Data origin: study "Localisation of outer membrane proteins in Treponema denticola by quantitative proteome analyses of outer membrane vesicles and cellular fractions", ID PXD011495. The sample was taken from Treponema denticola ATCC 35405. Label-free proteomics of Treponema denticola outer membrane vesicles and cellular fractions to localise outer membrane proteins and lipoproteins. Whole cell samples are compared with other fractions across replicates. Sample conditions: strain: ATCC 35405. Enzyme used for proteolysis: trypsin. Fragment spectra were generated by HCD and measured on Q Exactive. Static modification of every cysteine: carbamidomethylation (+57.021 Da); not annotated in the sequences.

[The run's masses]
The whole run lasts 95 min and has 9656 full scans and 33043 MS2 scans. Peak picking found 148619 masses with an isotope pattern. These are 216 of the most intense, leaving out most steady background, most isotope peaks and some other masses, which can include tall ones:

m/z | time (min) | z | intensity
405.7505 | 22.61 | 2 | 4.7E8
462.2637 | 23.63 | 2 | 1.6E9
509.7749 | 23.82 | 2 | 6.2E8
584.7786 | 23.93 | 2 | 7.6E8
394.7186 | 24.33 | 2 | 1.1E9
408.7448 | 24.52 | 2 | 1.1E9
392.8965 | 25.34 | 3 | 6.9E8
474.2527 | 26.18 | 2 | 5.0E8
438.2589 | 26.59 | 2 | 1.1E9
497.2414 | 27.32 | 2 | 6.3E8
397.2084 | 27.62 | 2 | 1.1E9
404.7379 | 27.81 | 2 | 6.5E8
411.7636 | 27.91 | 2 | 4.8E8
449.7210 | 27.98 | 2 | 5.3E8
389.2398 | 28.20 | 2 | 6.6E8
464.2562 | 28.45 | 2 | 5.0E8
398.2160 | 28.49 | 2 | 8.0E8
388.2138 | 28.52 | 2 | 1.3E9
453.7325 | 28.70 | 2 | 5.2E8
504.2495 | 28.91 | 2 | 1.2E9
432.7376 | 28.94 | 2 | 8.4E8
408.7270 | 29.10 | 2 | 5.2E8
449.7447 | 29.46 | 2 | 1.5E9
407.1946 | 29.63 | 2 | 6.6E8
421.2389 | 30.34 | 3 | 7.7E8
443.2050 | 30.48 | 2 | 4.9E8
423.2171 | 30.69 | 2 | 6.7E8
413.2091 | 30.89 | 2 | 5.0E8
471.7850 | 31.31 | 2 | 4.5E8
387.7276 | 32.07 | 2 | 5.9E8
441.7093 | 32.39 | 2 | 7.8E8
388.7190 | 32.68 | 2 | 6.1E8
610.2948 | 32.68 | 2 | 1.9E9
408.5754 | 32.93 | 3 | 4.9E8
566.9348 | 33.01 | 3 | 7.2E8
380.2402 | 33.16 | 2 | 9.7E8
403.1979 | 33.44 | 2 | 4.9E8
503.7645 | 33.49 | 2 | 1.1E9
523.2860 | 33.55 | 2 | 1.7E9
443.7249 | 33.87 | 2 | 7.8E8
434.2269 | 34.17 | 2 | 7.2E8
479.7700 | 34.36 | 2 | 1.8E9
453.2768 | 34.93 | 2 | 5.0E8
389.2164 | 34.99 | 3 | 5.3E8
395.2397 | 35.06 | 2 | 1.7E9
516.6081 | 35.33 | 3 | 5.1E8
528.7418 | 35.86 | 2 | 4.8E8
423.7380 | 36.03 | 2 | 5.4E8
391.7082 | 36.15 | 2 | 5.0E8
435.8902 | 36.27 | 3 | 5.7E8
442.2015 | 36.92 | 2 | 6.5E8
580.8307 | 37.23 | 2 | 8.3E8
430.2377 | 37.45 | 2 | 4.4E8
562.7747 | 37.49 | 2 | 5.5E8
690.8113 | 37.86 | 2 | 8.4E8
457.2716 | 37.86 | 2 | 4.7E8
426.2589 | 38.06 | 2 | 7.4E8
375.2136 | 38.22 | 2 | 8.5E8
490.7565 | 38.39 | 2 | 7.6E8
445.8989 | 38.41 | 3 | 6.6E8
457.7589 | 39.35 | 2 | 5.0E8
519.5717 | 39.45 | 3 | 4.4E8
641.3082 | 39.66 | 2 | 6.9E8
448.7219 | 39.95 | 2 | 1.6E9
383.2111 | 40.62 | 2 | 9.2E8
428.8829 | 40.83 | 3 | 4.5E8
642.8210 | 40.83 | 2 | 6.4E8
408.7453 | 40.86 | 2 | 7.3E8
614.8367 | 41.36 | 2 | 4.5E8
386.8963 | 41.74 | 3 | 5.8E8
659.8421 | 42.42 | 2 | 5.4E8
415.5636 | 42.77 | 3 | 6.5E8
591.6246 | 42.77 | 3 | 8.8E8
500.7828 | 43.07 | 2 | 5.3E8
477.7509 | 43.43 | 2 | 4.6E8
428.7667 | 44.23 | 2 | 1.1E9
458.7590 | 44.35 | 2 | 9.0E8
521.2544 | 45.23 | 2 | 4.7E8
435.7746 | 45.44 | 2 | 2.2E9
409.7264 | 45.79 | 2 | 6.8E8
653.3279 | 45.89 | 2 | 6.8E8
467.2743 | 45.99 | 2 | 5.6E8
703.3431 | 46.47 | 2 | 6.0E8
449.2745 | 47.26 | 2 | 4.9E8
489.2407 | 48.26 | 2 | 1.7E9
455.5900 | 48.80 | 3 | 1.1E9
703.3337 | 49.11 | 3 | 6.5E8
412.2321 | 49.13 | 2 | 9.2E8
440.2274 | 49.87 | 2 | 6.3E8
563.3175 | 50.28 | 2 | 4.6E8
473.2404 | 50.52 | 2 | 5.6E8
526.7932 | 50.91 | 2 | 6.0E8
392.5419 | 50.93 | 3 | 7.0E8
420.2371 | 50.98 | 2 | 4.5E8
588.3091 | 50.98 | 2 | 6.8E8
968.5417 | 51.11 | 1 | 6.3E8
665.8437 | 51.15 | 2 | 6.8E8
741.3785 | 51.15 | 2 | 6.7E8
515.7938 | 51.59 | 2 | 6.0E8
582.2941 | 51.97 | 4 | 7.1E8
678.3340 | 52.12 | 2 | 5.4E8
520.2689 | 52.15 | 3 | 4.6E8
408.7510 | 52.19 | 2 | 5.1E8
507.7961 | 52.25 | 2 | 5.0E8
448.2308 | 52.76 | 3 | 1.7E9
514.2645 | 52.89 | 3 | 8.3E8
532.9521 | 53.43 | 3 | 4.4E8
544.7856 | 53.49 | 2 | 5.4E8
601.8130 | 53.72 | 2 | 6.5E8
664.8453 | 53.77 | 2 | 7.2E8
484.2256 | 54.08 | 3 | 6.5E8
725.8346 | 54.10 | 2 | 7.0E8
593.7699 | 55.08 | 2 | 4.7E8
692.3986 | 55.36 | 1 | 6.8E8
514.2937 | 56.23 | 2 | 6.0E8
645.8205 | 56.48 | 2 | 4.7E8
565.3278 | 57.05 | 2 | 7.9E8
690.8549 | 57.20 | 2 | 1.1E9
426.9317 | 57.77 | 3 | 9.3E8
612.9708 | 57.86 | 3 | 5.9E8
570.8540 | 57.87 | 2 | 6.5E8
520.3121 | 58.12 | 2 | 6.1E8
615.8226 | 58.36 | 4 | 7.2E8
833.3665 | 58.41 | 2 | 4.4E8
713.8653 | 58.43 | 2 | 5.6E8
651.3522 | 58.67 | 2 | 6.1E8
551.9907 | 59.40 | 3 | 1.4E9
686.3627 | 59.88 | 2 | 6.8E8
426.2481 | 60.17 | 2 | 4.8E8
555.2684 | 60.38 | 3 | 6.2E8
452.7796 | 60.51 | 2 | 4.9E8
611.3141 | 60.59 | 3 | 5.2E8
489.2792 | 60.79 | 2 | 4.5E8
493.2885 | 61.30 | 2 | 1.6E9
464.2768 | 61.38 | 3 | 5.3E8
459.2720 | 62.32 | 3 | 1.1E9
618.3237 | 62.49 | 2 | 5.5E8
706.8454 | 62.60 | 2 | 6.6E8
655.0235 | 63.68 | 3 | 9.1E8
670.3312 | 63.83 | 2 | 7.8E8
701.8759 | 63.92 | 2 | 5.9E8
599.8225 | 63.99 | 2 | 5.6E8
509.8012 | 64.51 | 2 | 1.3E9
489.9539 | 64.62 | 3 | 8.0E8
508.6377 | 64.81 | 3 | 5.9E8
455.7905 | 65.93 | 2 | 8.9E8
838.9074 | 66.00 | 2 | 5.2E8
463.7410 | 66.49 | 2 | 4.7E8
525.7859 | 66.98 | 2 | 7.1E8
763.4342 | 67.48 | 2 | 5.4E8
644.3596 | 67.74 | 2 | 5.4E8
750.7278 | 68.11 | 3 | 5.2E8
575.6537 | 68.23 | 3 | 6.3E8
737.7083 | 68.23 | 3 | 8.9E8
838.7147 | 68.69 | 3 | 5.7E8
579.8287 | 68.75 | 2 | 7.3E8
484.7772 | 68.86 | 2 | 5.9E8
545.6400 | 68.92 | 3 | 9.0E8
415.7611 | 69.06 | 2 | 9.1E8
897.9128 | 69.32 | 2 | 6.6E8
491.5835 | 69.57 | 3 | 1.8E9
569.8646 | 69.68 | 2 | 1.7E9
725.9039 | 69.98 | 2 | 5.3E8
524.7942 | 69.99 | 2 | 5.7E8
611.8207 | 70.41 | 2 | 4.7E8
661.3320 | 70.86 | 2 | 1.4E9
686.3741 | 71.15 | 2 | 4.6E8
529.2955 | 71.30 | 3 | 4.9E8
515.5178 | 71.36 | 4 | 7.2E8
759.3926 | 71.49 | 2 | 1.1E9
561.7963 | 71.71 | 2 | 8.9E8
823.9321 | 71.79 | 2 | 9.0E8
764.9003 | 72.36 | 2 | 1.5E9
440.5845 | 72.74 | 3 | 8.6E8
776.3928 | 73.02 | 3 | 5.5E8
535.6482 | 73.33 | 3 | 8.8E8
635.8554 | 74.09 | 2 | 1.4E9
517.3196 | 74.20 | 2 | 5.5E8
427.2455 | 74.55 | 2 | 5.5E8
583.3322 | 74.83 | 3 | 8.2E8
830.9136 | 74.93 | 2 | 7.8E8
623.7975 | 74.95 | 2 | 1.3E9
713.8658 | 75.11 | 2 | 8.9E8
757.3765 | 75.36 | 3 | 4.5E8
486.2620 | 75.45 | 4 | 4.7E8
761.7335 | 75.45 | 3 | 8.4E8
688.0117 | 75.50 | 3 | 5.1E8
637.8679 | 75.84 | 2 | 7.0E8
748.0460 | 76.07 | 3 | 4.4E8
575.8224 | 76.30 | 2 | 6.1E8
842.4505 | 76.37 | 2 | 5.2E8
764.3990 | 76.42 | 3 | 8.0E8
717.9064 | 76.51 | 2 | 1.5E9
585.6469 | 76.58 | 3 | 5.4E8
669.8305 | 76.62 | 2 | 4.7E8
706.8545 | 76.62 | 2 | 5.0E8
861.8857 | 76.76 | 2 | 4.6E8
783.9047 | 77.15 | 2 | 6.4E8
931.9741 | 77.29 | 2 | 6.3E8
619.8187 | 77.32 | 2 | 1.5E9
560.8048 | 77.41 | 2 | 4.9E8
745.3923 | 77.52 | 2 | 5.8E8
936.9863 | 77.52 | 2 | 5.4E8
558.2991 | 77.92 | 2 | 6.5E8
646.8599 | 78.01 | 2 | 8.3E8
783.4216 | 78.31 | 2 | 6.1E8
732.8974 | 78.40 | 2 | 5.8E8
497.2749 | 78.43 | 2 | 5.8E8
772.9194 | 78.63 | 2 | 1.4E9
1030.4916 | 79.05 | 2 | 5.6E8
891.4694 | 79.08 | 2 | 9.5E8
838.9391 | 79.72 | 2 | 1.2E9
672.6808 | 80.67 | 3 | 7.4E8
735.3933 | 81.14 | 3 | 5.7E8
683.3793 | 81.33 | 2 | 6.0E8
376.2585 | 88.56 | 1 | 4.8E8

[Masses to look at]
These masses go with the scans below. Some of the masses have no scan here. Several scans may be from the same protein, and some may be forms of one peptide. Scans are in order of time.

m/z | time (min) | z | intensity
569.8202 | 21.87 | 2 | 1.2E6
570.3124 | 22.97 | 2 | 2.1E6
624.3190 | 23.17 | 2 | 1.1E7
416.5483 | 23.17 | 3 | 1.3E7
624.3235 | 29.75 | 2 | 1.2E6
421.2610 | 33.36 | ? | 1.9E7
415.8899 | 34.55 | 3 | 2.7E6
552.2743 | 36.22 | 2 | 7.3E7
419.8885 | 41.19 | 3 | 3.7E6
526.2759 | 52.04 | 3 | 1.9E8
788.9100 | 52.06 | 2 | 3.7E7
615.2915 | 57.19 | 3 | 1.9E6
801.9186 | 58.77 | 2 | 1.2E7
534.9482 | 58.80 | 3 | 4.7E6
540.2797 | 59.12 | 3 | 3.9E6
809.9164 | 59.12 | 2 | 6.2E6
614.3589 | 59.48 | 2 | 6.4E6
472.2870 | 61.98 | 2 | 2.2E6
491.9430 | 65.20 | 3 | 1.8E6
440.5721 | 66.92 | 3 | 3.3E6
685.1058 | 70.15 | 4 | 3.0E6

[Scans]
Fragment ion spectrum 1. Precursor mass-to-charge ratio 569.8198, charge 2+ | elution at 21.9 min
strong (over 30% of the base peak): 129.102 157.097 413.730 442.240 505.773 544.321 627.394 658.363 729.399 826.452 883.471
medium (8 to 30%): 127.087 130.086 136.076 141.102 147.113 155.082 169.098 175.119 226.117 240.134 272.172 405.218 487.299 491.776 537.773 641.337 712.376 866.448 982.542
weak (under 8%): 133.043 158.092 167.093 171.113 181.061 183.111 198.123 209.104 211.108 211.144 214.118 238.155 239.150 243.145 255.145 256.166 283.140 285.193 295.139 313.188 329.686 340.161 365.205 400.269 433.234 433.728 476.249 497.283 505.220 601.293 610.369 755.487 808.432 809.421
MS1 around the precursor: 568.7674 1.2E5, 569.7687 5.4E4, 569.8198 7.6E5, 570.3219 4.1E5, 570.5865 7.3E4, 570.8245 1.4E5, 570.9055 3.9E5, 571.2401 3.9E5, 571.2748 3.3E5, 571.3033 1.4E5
Best match: GVVGPANGSKPR
Assignment confidence: almost certain
Protein: FtsK/SpoIIIE family protein (TDE_0173, Q73RB8)
Ion assignments:
mz,ion
129.10,a2+
883.47,y9+
826.45,y8+
658.36,y6+
413.73,y8++
729.40,y7+
157.10,b2+
442.24,y9++
544.32,y5+
175.12,y1+
155.08,int. GP
982.54,y10+
272.17,y2+
127.09,int. GP-CO
141.10,int. PA-CO
712.38,y7-NH3+
405.22,y8-NH3++
866.45,y9-NH3+
169.10,int. PA
641.34,y6-NH3+
226.12,int. GPA
487.30,y4+
491.78,y10++
256.17,b3+
255.15,y2-NH3+
433.73,y9-NH3++
329.69,y6++
283.14,int. PAN
365.21,y7++
285.19,a4+
809.42,y8-NH3+
400.27,y3+
340.16,int. GPAN
433.23,y9-H2O++
238.16,b3-H2O+
158.09,y1-NH3+
313.19,b4+

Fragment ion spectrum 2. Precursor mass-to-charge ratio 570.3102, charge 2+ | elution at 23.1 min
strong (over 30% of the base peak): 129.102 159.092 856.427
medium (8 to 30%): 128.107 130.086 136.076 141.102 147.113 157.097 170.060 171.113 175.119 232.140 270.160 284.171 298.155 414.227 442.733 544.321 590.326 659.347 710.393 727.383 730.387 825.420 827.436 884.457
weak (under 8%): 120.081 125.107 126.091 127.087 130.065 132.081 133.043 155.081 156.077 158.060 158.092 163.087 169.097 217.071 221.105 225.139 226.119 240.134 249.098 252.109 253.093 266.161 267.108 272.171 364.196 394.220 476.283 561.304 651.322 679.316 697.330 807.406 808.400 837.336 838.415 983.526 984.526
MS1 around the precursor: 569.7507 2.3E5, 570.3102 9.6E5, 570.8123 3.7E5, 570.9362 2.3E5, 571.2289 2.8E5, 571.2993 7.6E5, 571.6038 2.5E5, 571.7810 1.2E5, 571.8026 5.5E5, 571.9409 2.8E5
Relative to scan 1, the neutral mass is about 0.98 Da heavier. Recurring here: that scan's b2+, y1+, y2+ and y5+. Moved by the same mass, divided by the ion's charge: that scan's y6+ to 659.35, y7+ to 730.39, y8+ to 827.44, y8++ to 414.23, y9+ to 884.46.
Best match: GVVGPAN[Deamidated]GSKPR
Assignment confidence: almost certain
Protein: FtsK/SpoIIIE family protein (TDE_0173, Q73RB8)
Ion assignments:
mz,ion
129.10,a2+
175.12,y1+
544.32,y5+
884.46,y9+
659.35,y6+
414.23,y8++
730.39,y7+
442.73,y9++
157.10,b2+
827.44,y8+
272.17,y2+
561.30,precursor-H2O++
158.09,y1-NH3+
226.12,int. GPA
984.53,y10+ M+1
983.53,y10+

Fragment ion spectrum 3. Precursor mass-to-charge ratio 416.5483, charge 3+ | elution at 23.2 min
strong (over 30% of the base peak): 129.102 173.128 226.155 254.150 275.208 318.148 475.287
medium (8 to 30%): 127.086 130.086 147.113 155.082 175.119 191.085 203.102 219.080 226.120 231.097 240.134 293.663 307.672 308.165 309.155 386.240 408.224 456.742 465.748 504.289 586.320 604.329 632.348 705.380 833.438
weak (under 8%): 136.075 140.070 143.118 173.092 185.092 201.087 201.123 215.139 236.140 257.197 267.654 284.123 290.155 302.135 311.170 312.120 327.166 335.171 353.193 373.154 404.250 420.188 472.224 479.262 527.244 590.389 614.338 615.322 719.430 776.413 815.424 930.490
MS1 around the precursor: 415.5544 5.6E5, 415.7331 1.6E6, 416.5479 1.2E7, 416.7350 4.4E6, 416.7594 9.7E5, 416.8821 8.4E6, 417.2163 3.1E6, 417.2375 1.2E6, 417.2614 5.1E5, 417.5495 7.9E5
Best match: M[Oxidation]AVPGATEAEKK
Assignment confidence: almost certain
Protein: Conserved domain protein (TDE_2737, Q73J39)
Ion assignments:
mz,ion
129.10,y1-H2O+
254.15,b3-CH4SO+
275.21,y2+
318.15,b3+
475.29,y4+
155.08,b2-CH4SO+
219.08,b2+
147.11,y1+
226.12,int. PGA
833.44,y8+
465.75,y9++
191.09,a2+
604.33,y5+
130.09,y1-NH3+
408.22,b5-CH4SO+
456.74,y9-H2O++
705.38,y6+
386.24,y3-H2O+
586.32,y5-H2O+
293.66,y5-H2O++
404.25,y3+
815.42,y8-H2O+
257.20,y2-H2O+
479.26,b6-CH4SO+
327.17,int. PGAT
776.41,y7+
302.14,int. ATE
284.12,int. ATE-H2O
472.22,b5+
290.16,a3+
353.19,y6++
930.49,y9+
527.24,int. PGATEA

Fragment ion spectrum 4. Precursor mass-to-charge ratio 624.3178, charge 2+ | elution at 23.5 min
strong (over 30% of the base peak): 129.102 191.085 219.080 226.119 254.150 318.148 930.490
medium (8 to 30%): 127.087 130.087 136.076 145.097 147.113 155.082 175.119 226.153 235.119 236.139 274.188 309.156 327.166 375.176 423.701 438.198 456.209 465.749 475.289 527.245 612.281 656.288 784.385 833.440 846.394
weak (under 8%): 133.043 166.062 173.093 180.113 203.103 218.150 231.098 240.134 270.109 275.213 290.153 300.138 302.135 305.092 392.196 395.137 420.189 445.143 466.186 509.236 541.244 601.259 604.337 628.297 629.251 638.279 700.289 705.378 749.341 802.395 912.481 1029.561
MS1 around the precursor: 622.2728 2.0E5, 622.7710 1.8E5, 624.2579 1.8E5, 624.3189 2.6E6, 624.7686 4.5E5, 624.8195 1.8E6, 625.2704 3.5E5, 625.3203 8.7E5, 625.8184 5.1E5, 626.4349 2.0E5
The same neutral mass as scan 3, in a different charge state and at about the same time. Shared peaks include that scan's b3+, y1+, y4+, y5+, y6+, y8+, y9+ and y9++.
Best match: M[Oxidation]AVPGATEAEKK
Assignment confidence: almost certain
Protein: Conserved domain protein (TDE_2737, Q73J39)
Ion assignments:
mz,ion
219.08,b2+
930.49,y9+
318.15,b3+
254.15,b3-CH4SO+
191.09,a2+
226.12,int. PGA
129.10,y1-H2O+
155.08,b2-CH4SO+
147.11,y1+
130.09,y1-NH3+
465.75,y9++
456.21,int. PGATE
475.29,y4+
527.25,int. PGATEA
145.10,int. AT-CO
833.44,y8+
327.17,int. PGAT
173.09,int. AT
300.14,b3-H2O+
705.38,y6+
912.48,y9-H2O+
231.10,int. TE
290.15,a3+
302.14,int. ATE
604.34,y5+
203.10,int. TE-CO
1029.56,y10+

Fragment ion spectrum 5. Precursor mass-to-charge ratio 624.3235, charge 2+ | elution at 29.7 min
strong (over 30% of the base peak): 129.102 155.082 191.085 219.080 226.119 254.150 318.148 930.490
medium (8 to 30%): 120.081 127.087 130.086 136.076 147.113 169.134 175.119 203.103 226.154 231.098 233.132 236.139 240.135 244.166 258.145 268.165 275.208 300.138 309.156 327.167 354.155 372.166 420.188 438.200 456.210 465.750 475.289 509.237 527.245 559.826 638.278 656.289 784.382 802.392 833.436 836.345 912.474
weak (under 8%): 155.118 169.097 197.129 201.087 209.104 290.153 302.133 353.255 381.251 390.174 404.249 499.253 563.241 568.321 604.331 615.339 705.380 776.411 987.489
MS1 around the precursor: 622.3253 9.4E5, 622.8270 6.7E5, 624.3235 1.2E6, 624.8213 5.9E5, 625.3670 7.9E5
Same neutral mass as scan 3, at another charge, but 7 min later. Shared peaks include scan 3's y3+, y4+, y5+, y6+, y7+, y8+, y9+ and y9++.
Best match: M[Oxidation]AVPGATEAEKK
Assignment confidence: highly likely
Protein: Conserved domain protein (TDE_2737, Q73J39)
Ion assignments:
mz,ion
219.08,b2+
930.49,y9+
318.15,b3+
254.15,b3-CH4SO+
129.10,y1-H2O+
226.12,int. PGA
191.09,a2+
155.08,b2-CH4SO+
147.11,y1+
268.17,int. AVP
456.21,int. PGATE
527.25,int. PGATEA
475.29,y4+
275.21,y2+
465.75,y9++
130.09,y1-NH3+
833.44,y8+
327.17,int. PGAT
231.10,int. TE
912.47,y9-H2O+
258.15,int. EK
300.14,b3-H2O+
169.13,int. VP-CO
203.10,int. TE-CO
240.14,int. EK-H2O
302.13,int. ATE
197.13,int. VP
705.38,y6+
201.09,int. EA
290.15,a3+
604.33,y5+
776.41,y7+
404.25,y3+

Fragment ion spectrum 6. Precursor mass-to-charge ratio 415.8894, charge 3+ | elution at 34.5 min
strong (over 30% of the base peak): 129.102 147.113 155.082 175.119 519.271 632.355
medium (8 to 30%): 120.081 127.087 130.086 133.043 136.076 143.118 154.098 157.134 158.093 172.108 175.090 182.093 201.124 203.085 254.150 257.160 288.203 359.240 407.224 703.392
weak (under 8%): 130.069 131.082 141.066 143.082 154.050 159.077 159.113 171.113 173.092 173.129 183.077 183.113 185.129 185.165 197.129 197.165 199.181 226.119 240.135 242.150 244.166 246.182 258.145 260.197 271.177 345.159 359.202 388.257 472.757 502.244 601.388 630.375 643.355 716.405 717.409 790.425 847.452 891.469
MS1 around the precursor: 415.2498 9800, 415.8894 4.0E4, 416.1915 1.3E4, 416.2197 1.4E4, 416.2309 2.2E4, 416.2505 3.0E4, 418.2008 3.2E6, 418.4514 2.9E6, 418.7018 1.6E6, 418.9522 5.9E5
Best match: MAVPGATEAE[Methyl]KK
Assignment confidence: less likely
Other possibilities: MAVPGATE[Methyl]AEKK (less likely)
The fragments leave the site open.
Protein: Conserved domain protein (TDE_2737, Q73J39), if the peptide is right
Ion assignments under the best match:
mz,ion
129.10,y1-H2O+
147.11,y1+
130.09,y1-NH3+
201.12,y3-NH3++
175.09,a2+
203.09,b2+
847.45,y8+
790.43,y7+
472.76,y9++

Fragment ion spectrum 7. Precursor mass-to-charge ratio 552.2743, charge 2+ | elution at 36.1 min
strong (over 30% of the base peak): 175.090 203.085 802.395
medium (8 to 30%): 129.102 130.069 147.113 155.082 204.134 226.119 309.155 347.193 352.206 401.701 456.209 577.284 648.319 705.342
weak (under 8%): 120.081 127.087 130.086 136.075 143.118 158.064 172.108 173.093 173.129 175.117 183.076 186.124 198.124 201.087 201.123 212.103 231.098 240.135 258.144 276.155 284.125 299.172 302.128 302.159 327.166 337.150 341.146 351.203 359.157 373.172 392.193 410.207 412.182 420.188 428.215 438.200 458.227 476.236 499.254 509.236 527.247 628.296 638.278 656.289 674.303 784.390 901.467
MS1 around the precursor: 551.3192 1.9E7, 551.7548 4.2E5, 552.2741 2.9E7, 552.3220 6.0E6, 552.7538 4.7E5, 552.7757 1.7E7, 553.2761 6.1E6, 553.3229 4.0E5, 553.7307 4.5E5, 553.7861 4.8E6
Best match: MAVPGATEAEK
Assignment confidence: almost certain
Protein: Conserved domain protein (TDE_2737, Q73J39)
Ion assignments:
mz,ion
203.09,b2+
175.09,a2+
802.40,y8+
705.34,y7+
401.70,y8++
226.12,int. PGA
129.10,y1-H2O+
147.11,y1+
155.08,int. PG
456.21,int. PGATE
347.19,y3+
648.32,y6+
577.28,y5+
527.25,int. PGATEA
476.24,y4+
327.17,int. PGAT
130.09,y1-NH3+
784.39,y8-H2O+
127.09,int. PG-CO
258.14,y2-H2O+
276.16,y2+
231.10,int. TE
201.09,int. EA
901.47,y9+
458.23,y4-H2O+
173.09,int. AT
373.17,int. ATEA
359.16,int. GATE
183.08,int. EA-H2O

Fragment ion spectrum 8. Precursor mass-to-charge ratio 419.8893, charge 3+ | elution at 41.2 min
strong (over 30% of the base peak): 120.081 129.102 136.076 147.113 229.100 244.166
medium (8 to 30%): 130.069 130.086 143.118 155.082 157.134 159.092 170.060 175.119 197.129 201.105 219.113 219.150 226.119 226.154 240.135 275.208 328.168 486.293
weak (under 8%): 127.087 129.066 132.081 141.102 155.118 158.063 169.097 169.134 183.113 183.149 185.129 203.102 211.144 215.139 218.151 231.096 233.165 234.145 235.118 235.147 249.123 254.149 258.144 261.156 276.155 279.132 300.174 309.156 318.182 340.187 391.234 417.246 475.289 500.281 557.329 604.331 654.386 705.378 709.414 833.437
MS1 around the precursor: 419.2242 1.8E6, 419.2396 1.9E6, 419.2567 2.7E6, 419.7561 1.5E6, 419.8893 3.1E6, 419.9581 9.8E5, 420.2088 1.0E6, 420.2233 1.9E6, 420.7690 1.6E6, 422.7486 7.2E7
Relative to scan 5, the neutral mass is about 10.01 Da heavier. Shared peaks include scan 5's y1+, y2+, y4+, y5+, y6+ and y8+. Moved by the same mass: that scan's b2+ to 229.10, b3+ to 328.17.
Best match: [Delta:H(2)C(2)]-MAVPGATEAEKK
Assignment confidence: more likely than not
Protein: Conserved domain protein (TDE_2737, Q73J39), if the peptide is right
Ion assignments:
mz,ion
129.10,y1-H2O+
229.10,b2+
147.11,y1+
130.09,y1-NH3+
328.17,b3+
130.07,a1+
201.11,a2+
226.12,int. PGA
275.21,y2+
475.29,y4+
705.38,y6+
300.17,a3+
833.44,y8+
604.33,y5+
254.15,int. VPG
158.06,b1+

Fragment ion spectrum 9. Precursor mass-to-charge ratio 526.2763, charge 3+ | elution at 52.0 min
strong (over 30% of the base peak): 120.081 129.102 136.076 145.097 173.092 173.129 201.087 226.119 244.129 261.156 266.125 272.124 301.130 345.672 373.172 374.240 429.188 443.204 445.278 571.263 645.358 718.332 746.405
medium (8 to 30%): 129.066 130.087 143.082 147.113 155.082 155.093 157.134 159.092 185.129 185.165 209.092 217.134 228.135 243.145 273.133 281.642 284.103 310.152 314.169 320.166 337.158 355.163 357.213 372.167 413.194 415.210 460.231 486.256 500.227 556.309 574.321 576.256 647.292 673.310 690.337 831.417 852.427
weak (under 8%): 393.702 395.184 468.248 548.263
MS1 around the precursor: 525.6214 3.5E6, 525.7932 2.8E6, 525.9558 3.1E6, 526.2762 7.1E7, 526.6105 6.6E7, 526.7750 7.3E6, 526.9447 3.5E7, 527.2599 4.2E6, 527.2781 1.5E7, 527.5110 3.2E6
Best match: AAYHQFITAEALNK
Assignment confidence: almost certain
Protein: Conserved domain protein (TDE_2737, Q73J39)
Ion assignments:
mz,ion
261.16,y2+
129.10,y1-H2O+
571.26,b5+
136.08,immonium Y
718.33,b6+
120.08,immonium F
445.28,y4+
272.12,int. AEA
373.17,int. TAEA
746.41,y7+
244.13,y2-NH3+
429.19,int. YHQ
374.24,y3+
443.20,b4+
645.36,y6+
415.21,a4+
147.11,y1+
574.32,y5+
690.34,a6+
130.09,y1-NH3+
143.08,b2+
372.17,int. AYH
500.23,int. AYHQ
576.26,int. YHQF
357.21,y3-NH3+
413.19,int. HQF
243.15,y2-H2O+
556.31,y5-H2O+
314.17,int. EAL
831.42,b7+

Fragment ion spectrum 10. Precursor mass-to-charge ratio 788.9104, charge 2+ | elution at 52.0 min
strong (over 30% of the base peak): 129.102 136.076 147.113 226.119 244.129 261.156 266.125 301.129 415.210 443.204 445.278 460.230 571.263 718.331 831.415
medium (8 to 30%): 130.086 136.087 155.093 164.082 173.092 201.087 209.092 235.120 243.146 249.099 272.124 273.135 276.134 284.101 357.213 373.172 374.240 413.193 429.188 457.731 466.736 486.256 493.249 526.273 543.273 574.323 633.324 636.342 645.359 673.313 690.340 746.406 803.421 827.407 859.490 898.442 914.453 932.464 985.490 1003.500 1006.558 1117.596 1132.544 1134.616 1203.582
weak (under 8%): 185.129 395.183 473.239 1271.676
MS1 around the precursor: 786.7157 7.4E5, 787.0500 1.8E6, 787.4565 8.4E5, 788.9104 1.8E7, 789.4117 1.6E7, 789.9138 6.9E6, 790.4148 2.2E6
Same neutral mass as scan 9, in a different charge state and at about the same time. Shared peaks include scan 9's b7+, y1+, y2+, y3+, y4+, y5+, y6+ and y7+.
Best match: AAYHQFITAEALNK
Assignment confidence: almost certain
Protein: Conserved domain protein (TDE_2737, Q73J39)
Ion assignments:
mz,ion
261.16,y2+
129.10,y1-H2O+
571.26,b5+
718.33,b6+
136.08,immonium Y
443.20,b4+
415.21,a4+
147.11,y1+
266.13,int. HQ
831.42,b7+
244.13,y2-NH3+
445.28,y4+
301.13,int. YH
130.09,y1-NH3+
1132.54,b10+
374.24,y3+
914.45,b8-H2O+
273.14,int. YH-CO
746.41,y7+
1006.56,y9+
429.19,int. YHQ
201.09,int. AE
373.17,int. TAEA
173.09,int. TA
1203.58,b11+
690.34,a6+
272.12,int. AEA
932.46,b8+
1003.50,b9+
859.49,y8+
985.49,b9-H2O+
1134.62,y10+
645.36,y6+
493.25,b9-H2O++
413.19,int. HQF
243.15,y2-H2O+
636.34,y11++
574.32,y5+
457.73,b8-H2O++
466.74,b8++
803.42,a7+
1117.60,y10-NH3+
357.21,y3-NH3+
276.13,int. QF
185.13,int. AL
1271.68,y11+

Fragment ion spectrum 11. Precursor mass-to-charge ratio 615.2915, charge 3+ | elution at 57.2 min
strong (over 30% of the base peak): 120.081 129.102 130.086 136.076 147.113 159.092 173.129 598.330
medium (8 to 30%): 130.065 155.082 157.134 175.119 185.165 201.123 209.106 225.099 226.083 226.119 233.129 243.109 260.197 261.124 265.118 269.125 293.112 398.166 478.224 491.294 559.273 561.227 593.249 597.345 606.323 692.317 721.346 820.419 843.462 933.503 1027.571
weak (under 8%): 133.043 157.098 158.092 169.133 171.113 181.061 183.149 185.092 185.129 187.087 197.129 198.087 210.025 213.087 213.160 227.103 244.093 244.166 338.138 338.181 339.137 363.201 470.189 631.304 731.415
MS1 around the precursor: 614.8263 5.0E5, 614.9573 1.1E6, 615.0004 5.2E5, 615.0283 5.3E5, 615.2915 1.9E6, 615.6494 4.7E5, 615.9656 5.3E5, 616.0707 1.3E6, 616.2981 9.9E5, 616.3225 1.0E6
Best match: YPGNEYWIVDDSTRK as its M+1 isotope
Assignment confidence: about even
Other possibilities: YPGN[Deamidated]EYWIVDDSTRK (less likely)
Deamidation and a 13C precursor both add about 1 Da.
Protein: FtsK/SpoIIIE family protein (TDE_0173, Q73RB8)
Ion assignments under the best match:
mz,ion
136.08,immonium Y
129.10,y1-H2O+
159.09,immonium W
147.11,y1+
130.09,y1-NH3+
820.42,y7+
721.35,y6+
233.13,a2+
606.32,y5+
491.29,y4+
243.11,b2-H2O+
398.17,int. PGNE
261.12,b2+
561.23,b5+
269.13,int. PGN
933.50,y8+

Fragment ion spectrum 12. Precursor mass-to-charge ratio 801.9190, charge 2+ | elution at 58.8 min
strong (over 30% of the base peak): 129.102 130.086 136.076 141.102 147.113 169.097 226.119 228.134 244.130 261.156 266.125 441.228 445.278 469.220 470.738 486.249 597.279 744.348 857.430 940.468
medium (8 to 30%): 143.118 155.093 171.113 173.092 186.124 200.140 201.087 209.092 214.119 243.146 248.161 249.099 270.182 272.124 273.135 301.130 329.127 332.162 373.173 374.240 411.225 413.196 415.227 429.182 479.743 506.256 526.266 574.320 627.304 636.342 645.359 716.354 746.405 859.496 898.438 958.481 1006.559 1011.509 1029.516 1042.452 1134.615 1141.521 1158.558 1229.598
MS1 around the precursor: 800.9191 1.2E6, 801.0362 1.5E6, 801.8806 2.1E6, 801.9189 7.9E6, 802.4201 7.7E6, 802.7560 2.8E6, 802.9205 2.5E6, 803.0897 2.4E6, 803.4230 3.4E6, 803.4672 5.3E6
Against scan 9, the neutral mass is about 26.02 Da heavier. Shared peaks include scan 9's y1+, y2+, y3+, y4+, y5+, y6+ and y7+. Moved by the same mass: that scan's b2+ to 169.10, b4+ to 469.22, b5+ to 597.28, b6+ to 744.35, b7+ to 857.43.
Best match: [Delta:H(2)C(2)]-AAYHQFITAEALNK
Assignment confidence: highly likely
Protein: Conserved domain protein (TDE_2737, Q73J39)
Ion assignments:
mz,ion
129.10,y1-H2O+
261.16,y2+
597.28,b5+
744.35,b6+
169.10,b2+
469.22,b4+
147.11,y1+
857.43,b7+
470.74,b8-H2O++
266.13,int. HQ
136.08,immonium Y
244.13,y2-NH3+
228.13,int. LN
141.10,a2+
130.09,y1-NH3+
940.47,b8-H2O+
441.23,a4+
445.28,y4+
1158.56,b10+
301.13,int. YH
374.24,y3+
273.14,int. YH-CO
1006.56,y9+
201.09,int. AE
1011.51,b9-H2O+
746.41,y7+
1229.60,b11+
173.09,int. TA
479.74,b8++
373.17,int. TAEA
506.26,b9-H2O++
272.12,int. AEA
243.15,y2-H2O+
958.48,b8+
1134.62,y10+
645.36,y6+
1029.52,b9+
413.20,int. HQF
716.35,a6+
574.32,y5+
859.50,y8+
200.14,int. LN-CO
332.16,b3+
636.34,y11++

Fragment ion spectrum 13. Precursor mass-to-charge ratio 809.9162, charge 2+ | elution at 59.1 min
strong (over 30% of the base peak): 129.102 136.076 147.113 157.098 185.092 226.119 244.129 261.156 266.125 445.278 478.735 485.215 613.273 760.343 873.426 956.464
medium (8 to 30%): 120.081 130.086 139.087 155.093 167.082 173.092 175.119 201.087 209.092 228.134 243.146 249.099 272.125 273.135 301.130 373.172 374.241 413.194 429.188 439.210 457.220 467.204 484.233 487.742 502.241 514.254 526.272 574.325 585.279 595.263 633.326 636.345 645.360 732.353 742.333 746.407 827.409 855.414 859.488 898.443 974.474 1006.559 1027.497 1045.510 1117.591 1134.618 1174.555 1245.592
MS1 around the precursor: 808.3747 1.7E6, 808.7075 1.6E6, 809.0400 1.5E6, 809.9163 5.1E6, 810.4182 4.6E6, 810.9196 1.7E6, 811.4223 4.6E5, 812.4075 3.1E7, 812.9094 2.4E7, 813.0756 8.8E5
Against scan 9, this peptide measures about 42.01 Da heavier. Shared peaks include scan 9's y1+, y2+, y3+, y4+, y5+, y6+ and y7+. Moved by the same mass: that scan's b2+ to 185.09, b4+ to 485.22, b5+ to 613.27, b6+ to 760.34, b7+ to 873.43.
Best match: [Acetyl]-AAYHQFITAEALNK
Assignment confidence: highly likely
Protein: Conserved domain protein (TDE_2737, Q73J39)
Ion assignments:
mz,ion
129.10,y1-H2O+
261.16,y2+
613.27,b5+
760.34,b6+
136.08,immonium Y
485.22,b4+
266.13,int. HQ
147.11,y1+
873.43,b7+
244.13,y2-NH3+
478.74,b8-H2O++
445.28,y4+
185.09,b2+
956.46,b8-H2O+
157.10,a2+
301.13,int. YH
130.09,y1-NH3+
1006.56,y9+
374.24,y3+
595.26,b5-H2O+
746.41,y7+
201.09,int. AE
1174.56,b10+
167.08,b2-H2O+
173.09,int. TA
273.14,int. YH-CO
429.19,int. YHQ
742.33,b6-H2O+
457.22,a4+
467.20,b4-H2O+
1134.62,y10+
1027.50,b9-H2O+
120.08,immonium F
1245.59,b11+
373.17,int. TAEA
514.25,b9-H2O++
859.49,y8+
645.36,y6+
1117.59,y10-NH3+
1045.51,b9+
272.13,int. AEA
636.35,y11++
974.47,b8+
855.41,b7-H2O+
413.19,int. HQF
574.33,y5+
228.13,int. LN
243.15,y2-H2O+
487.74,b8++
585.28,a5+

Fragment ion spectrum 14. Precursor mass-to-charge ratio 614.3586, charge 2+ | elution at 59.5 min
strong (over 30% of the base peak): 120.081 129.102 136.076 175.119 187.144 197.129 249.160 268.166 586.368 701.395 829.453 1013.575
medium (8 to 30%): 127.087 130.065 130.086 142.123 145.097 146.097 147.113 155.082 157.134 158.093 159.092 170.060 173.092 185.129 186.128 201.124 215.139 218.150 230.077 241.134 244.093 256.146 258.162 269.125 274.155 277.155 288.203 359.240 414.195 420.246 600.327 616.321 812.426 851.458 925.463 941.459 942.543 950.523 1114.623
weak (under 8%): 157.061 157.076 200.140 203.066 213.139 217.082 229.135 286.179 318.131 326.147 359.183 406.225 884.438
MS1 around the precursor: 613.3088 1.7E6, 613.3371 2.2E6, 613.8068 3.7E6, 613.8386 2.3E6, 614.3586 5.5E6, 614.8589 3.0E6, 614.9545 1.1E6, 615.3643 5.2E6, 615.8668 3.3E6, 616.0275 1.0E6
Best match: ITALQDNIALR
Assignment confidence: almost certain
Protein: FtsK/SpoIIIE family protein (TDE_0173, Q73RB8)
Ion assignments:
mz,ion
197.13,b2-H2O+
829.45,y7+
175.12,y1+
586.37,y5+
268.17,b3-H2O+
1013.58,y9+
701.40,y6+
187.14,a2+
942.54,y8+
215.14,b2+
157.13,int. AL-CO
812.43,y7-NH3+
1114.62,y10+
359.24,y3+
173.09,int. TA
155.08,int. TA-H2O
851.46,b8-H2O+
414.20,int. DNIA
230.08,int. DN
145.10,int. TA-CO
288.20,y2+
158.09,y1-NH3+
185.13,int. AL
244.09,int. QD
286.18,b3+
406.23,y7-H2O++

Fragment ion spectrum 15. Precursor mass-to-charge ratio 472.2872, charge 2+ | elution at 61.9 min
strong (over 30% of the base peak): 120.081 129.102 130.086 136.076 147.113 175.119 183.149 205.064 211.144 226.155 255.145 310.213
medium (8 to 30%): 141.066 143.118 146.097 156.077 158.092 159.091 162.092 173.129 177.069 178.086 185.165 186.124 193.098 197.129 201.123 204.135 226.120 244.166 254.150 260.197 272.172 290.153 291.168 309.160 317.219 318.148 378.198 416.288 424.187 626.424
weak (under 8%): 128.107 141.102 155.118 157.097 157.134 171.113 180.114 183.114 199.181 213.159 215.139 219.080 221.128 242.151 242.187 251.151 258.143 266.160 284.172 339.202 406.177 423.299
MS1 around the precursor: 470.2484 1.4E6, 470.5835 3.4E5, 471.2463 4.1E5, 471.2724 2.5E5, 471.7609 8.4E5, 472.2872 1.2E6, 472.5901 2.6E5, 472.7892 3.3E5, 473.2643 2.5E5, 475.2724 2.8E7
Best match: M[Oxidation]GIPIVLGK
Assignment confidence: highly likely
Protein: FtsK/SpoIIIE family protein (TDE_0173, Q73RB8)
Ion assignments:
mz,ion
129.10,y1-H2O+
147.11,y1+
310.21,int. PIV
130.09,y1-NH3+
205.06,b2+
204.14,y2+
254.15,b3-CH4SO+
626.42,y6+
318.15,b3+
317.22,y3+
416.29,y4+
177.07,a2+
141.07,b2-CH4SO+
186.12,y2-H2O+
290.15,a3+
423.30,int. IPIV

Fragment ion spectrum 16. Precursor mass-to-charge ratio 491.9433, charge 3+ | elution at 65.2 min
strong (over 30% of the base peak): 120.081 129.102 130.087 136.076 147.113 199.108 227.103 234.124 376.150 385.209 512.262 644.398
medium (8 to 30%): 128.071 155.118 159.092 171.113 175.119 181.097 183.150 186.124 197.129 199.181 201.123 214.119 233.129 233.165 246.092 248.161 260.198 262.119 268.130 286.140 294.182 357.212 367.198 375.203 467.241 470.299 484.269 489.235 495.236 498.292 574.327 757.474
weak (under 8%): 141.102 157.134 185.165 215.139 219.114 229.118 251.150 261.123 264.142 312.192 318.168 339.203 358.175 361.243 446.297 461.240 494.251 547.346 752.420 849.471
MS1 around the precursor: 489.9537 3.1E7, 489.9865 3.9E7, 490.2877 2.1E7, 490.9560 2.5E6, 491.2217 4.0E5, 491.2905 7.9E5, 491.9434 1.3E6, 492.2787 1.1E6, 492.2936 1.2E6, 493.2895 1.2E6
Best match: [Delta:H(2)C(2)]-KGYHIPYDLLTK
Assignment confidence: highly likely
Protein: FtsK/SpoIIIE family protein (TDE_0173, Q73RB8)
Ion assignments:
mz,ion
129.10,y1-H2O+
147.11,y1+
136.08,immonium Y
130.09,y1-NH3+
512.26,b4+
495.24,b4-NH3+
484.27,a4+
375.20,b3+
248.16,y2+
155.12,b1+
752.42,y6+
849.47,y7+
358.18,b3-NH3+
361.24,y3+
494.25,b4-H2O+

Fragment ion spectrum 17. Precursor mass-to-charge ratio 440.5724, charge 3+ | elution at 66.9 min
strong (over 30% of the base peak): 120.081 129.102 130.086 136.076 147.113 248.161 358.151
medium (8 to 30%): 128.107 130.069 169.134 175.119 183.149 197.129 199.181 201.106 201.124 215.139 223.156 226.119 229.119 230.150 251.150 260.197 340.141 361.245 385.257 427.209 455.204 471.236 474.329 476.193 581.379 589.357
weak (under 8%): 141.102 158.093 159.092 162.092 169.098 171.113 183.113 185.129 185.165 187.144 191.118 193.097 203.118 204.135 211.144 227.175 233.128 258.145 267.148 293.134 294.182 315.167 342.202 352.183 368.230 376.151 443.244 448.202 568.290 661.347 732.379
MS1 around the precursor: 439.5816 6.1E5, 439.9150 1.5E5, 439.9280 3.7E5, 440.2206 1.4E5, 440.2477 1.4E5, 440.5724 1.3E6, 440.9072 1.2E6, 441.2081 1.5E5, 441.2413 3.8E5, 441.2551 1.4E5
Compared with scan 16, the neutral mass is about 154.11 Da lighter. Recurring here: that scan's y1+, y2+ and y3+. Shifted by that mass: that scan's b4+ to 358.15 (b3+ here).
Best match: GYHIPYDLLTK
Assignment confidence: almost certain
Protein: FtsK/SpoIIIE family protein (TDE_0173, Q73RB8)
Ion assignments:
mz,ion
136.08,immonium Y
358.15,b3+
129.10,y1-H2O+
147.11,y1+
248.16,y2+
130.09,y1-NH3+
340.14,b3-H2O+
361.25,y3+
201.12,int. DL-CO
229.12,int. DL
471.24,b4+
183.15,int. IP-CO
230.15,y2-H2O+
223.16,int. HI-CO
474.33,y4+
197.13,int. LT-H2O
589.36,y5+
251.15,int. HI
215.14,int. LT
199.18,int. LL-CO
443.24,a4+
211.14,int. IP
227.18,int. LL
187.14,int. LT-CO
376.15,int. PYD
193.10,a2+
342.20,int. DLL
568.29,b5+

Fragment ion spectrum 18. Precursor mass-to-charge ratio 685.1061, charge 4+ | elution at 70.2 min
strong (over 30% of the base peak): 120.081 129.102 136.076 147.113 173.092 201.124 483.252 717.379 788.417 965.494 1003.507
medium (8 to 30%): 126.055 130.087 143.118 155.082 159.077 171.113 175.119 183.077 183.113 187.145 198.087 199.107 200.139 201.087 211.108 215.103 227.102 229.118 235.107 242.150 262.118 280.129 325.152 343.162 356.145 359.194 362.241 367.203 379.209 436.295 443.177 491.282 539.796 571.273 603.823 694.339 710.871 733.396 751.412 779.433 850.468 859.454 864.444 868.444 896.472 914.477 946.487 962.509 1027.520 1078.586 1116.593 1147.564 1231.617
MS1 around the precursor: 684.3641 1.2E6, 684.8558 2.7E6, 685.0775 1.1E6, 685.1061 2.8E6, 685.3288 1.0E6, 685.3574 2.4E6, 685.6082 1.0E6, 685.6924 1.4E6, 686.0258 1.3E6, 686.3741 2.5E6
Best match: EAPPLKDIDADIQVDIGSAAPEESKK as its M+1 isotope
Assignment confidence: highly likely
Protein: FtsK/SpoIIIE family protein (TDE_0173, Q73RB8)
Ion assignments:
mz,ion
717.38,y6+
129.10,y1-H2O+
1003.51,y10+
173.09,a2+
788.42,y7+
147.11,y1+
733.40,b7-H2O+
571.27,int. PEESK
359.19,y6++
859.45,y8+
1147.56,b11-H2O+
362.24,y3+
946.49,y9+
356.15,int. PEE
130.09,y1-NH3+
491.28,y4+
1231.62,y12+
280.13,b3-H2O+
343.16,int. QVD
201.09,b2+
183.08,b2-H2O+
443.18,int. PEES
436.30,int. PPLK
1116.59,y11+

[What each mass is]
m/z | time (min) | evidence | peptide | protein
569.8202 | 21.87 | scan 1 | GVVGPANGSKPR | FtsK/SpoIIIE family protein (Q73RB8)
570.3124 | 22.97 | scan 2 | GVVGPAN[Deamidated]GSKPR | FtsK/SpoIIIE family protein (Q73RB8)
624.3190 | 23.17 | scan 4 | M[Oxidation]AVPGATEAEKK | Conserved domain protein (Q73J39)
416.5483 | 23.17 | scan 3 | M[Oxidation]AVPGATEAEKK | Conserved domain protein (Q73J39)
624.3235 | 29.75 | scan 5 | M[Oxidation]AVPGATEAEKK | Conserved domain protein (Q73J39)
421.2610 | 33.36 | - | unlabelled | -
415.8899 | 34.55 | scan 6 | MAVPGATEAE[Methyl]KK (only a guess) | Conserved domain protein (Q73J39), if the peptide is right
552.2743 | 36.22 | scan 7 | MAVPGATEAEK | Conserved domain protein (Q73J39)
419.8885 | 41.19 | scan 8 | [Delta:H(2)C(2)]-MAVPGATEAEKK (uncertain) | Conserved domain protein (Q73J39), if the peptide is right
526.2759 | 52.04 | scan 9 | AAYHQFITAEALNK | Conserved domain protein (Q73J39)
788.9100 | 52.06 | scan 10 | AAYHQFITAEALNK | Conserved domain protein (Q73J39)
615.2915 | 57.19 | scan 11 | YPGNEYWIVDDSTRK as its M+1 isotope (uncertain) | FtsK/SpoIIIE family protein (Q73RB8)
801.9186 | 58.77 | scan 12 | [Delta:H(2)C(2)]-AAYHQFITAEALNK | Conserved domain protein (Q73J39)
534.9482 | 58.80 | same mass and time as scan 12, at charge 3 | [Delta:H(2)C(2)]-AAYHQFITAEALNK | Conserved domain protein (Q73J39)
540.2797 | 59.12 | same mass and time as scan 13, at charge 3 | [Acetyl]-AAYHQFITAEALNK | Conserved domain protein (Q73J39)
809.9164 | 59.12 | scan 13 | [Acetyl]-AAYHQFITAEALNK | Conserved domain protein (Q73J39)
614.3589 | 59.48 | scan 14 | ITALQDNIALR | FtsK/SpoIIIE family protein (Q73RB8)
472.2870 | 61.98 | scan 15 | M[Oxidation]GIPIVLGK | FtsK/SpoIIIE family protein (Q73RB8)
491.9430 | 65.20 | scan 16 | [Delta:H(2)C(2)]-KGYHIPYDLLTK | FtsK/SpoIIIE family protein (Q73RB8)
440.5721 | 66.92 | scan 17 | GYHIPYDLLTK | FtsK/SpoIIIE family protein (Q73RB8)
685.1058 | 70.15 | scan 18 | EAPPLKDIDADIQVDIGSAAPEESKK as its M+1 isotope | FtsK/SpoIIIE family protein (Q73RB8)

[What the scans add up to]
- Scans 1, 2, 11, 14, 15, 16, 17 and 18: 7 peptides of FtsK/SpoIIIE family protein (TDE_0173, Q73RB8). These scans cover residues 227-252, 379-405, 448-458, 504-512 and 829-840 of its 846 residues.
- Scans 3, 4, 5, 7, 9, 10, 12 and 13: 3 peptides of Conserved domain protein (TDE_2737, Q73J39). These scans cover residues 210-235 of its 246 residues. Scans 6 and 8 may belong here too.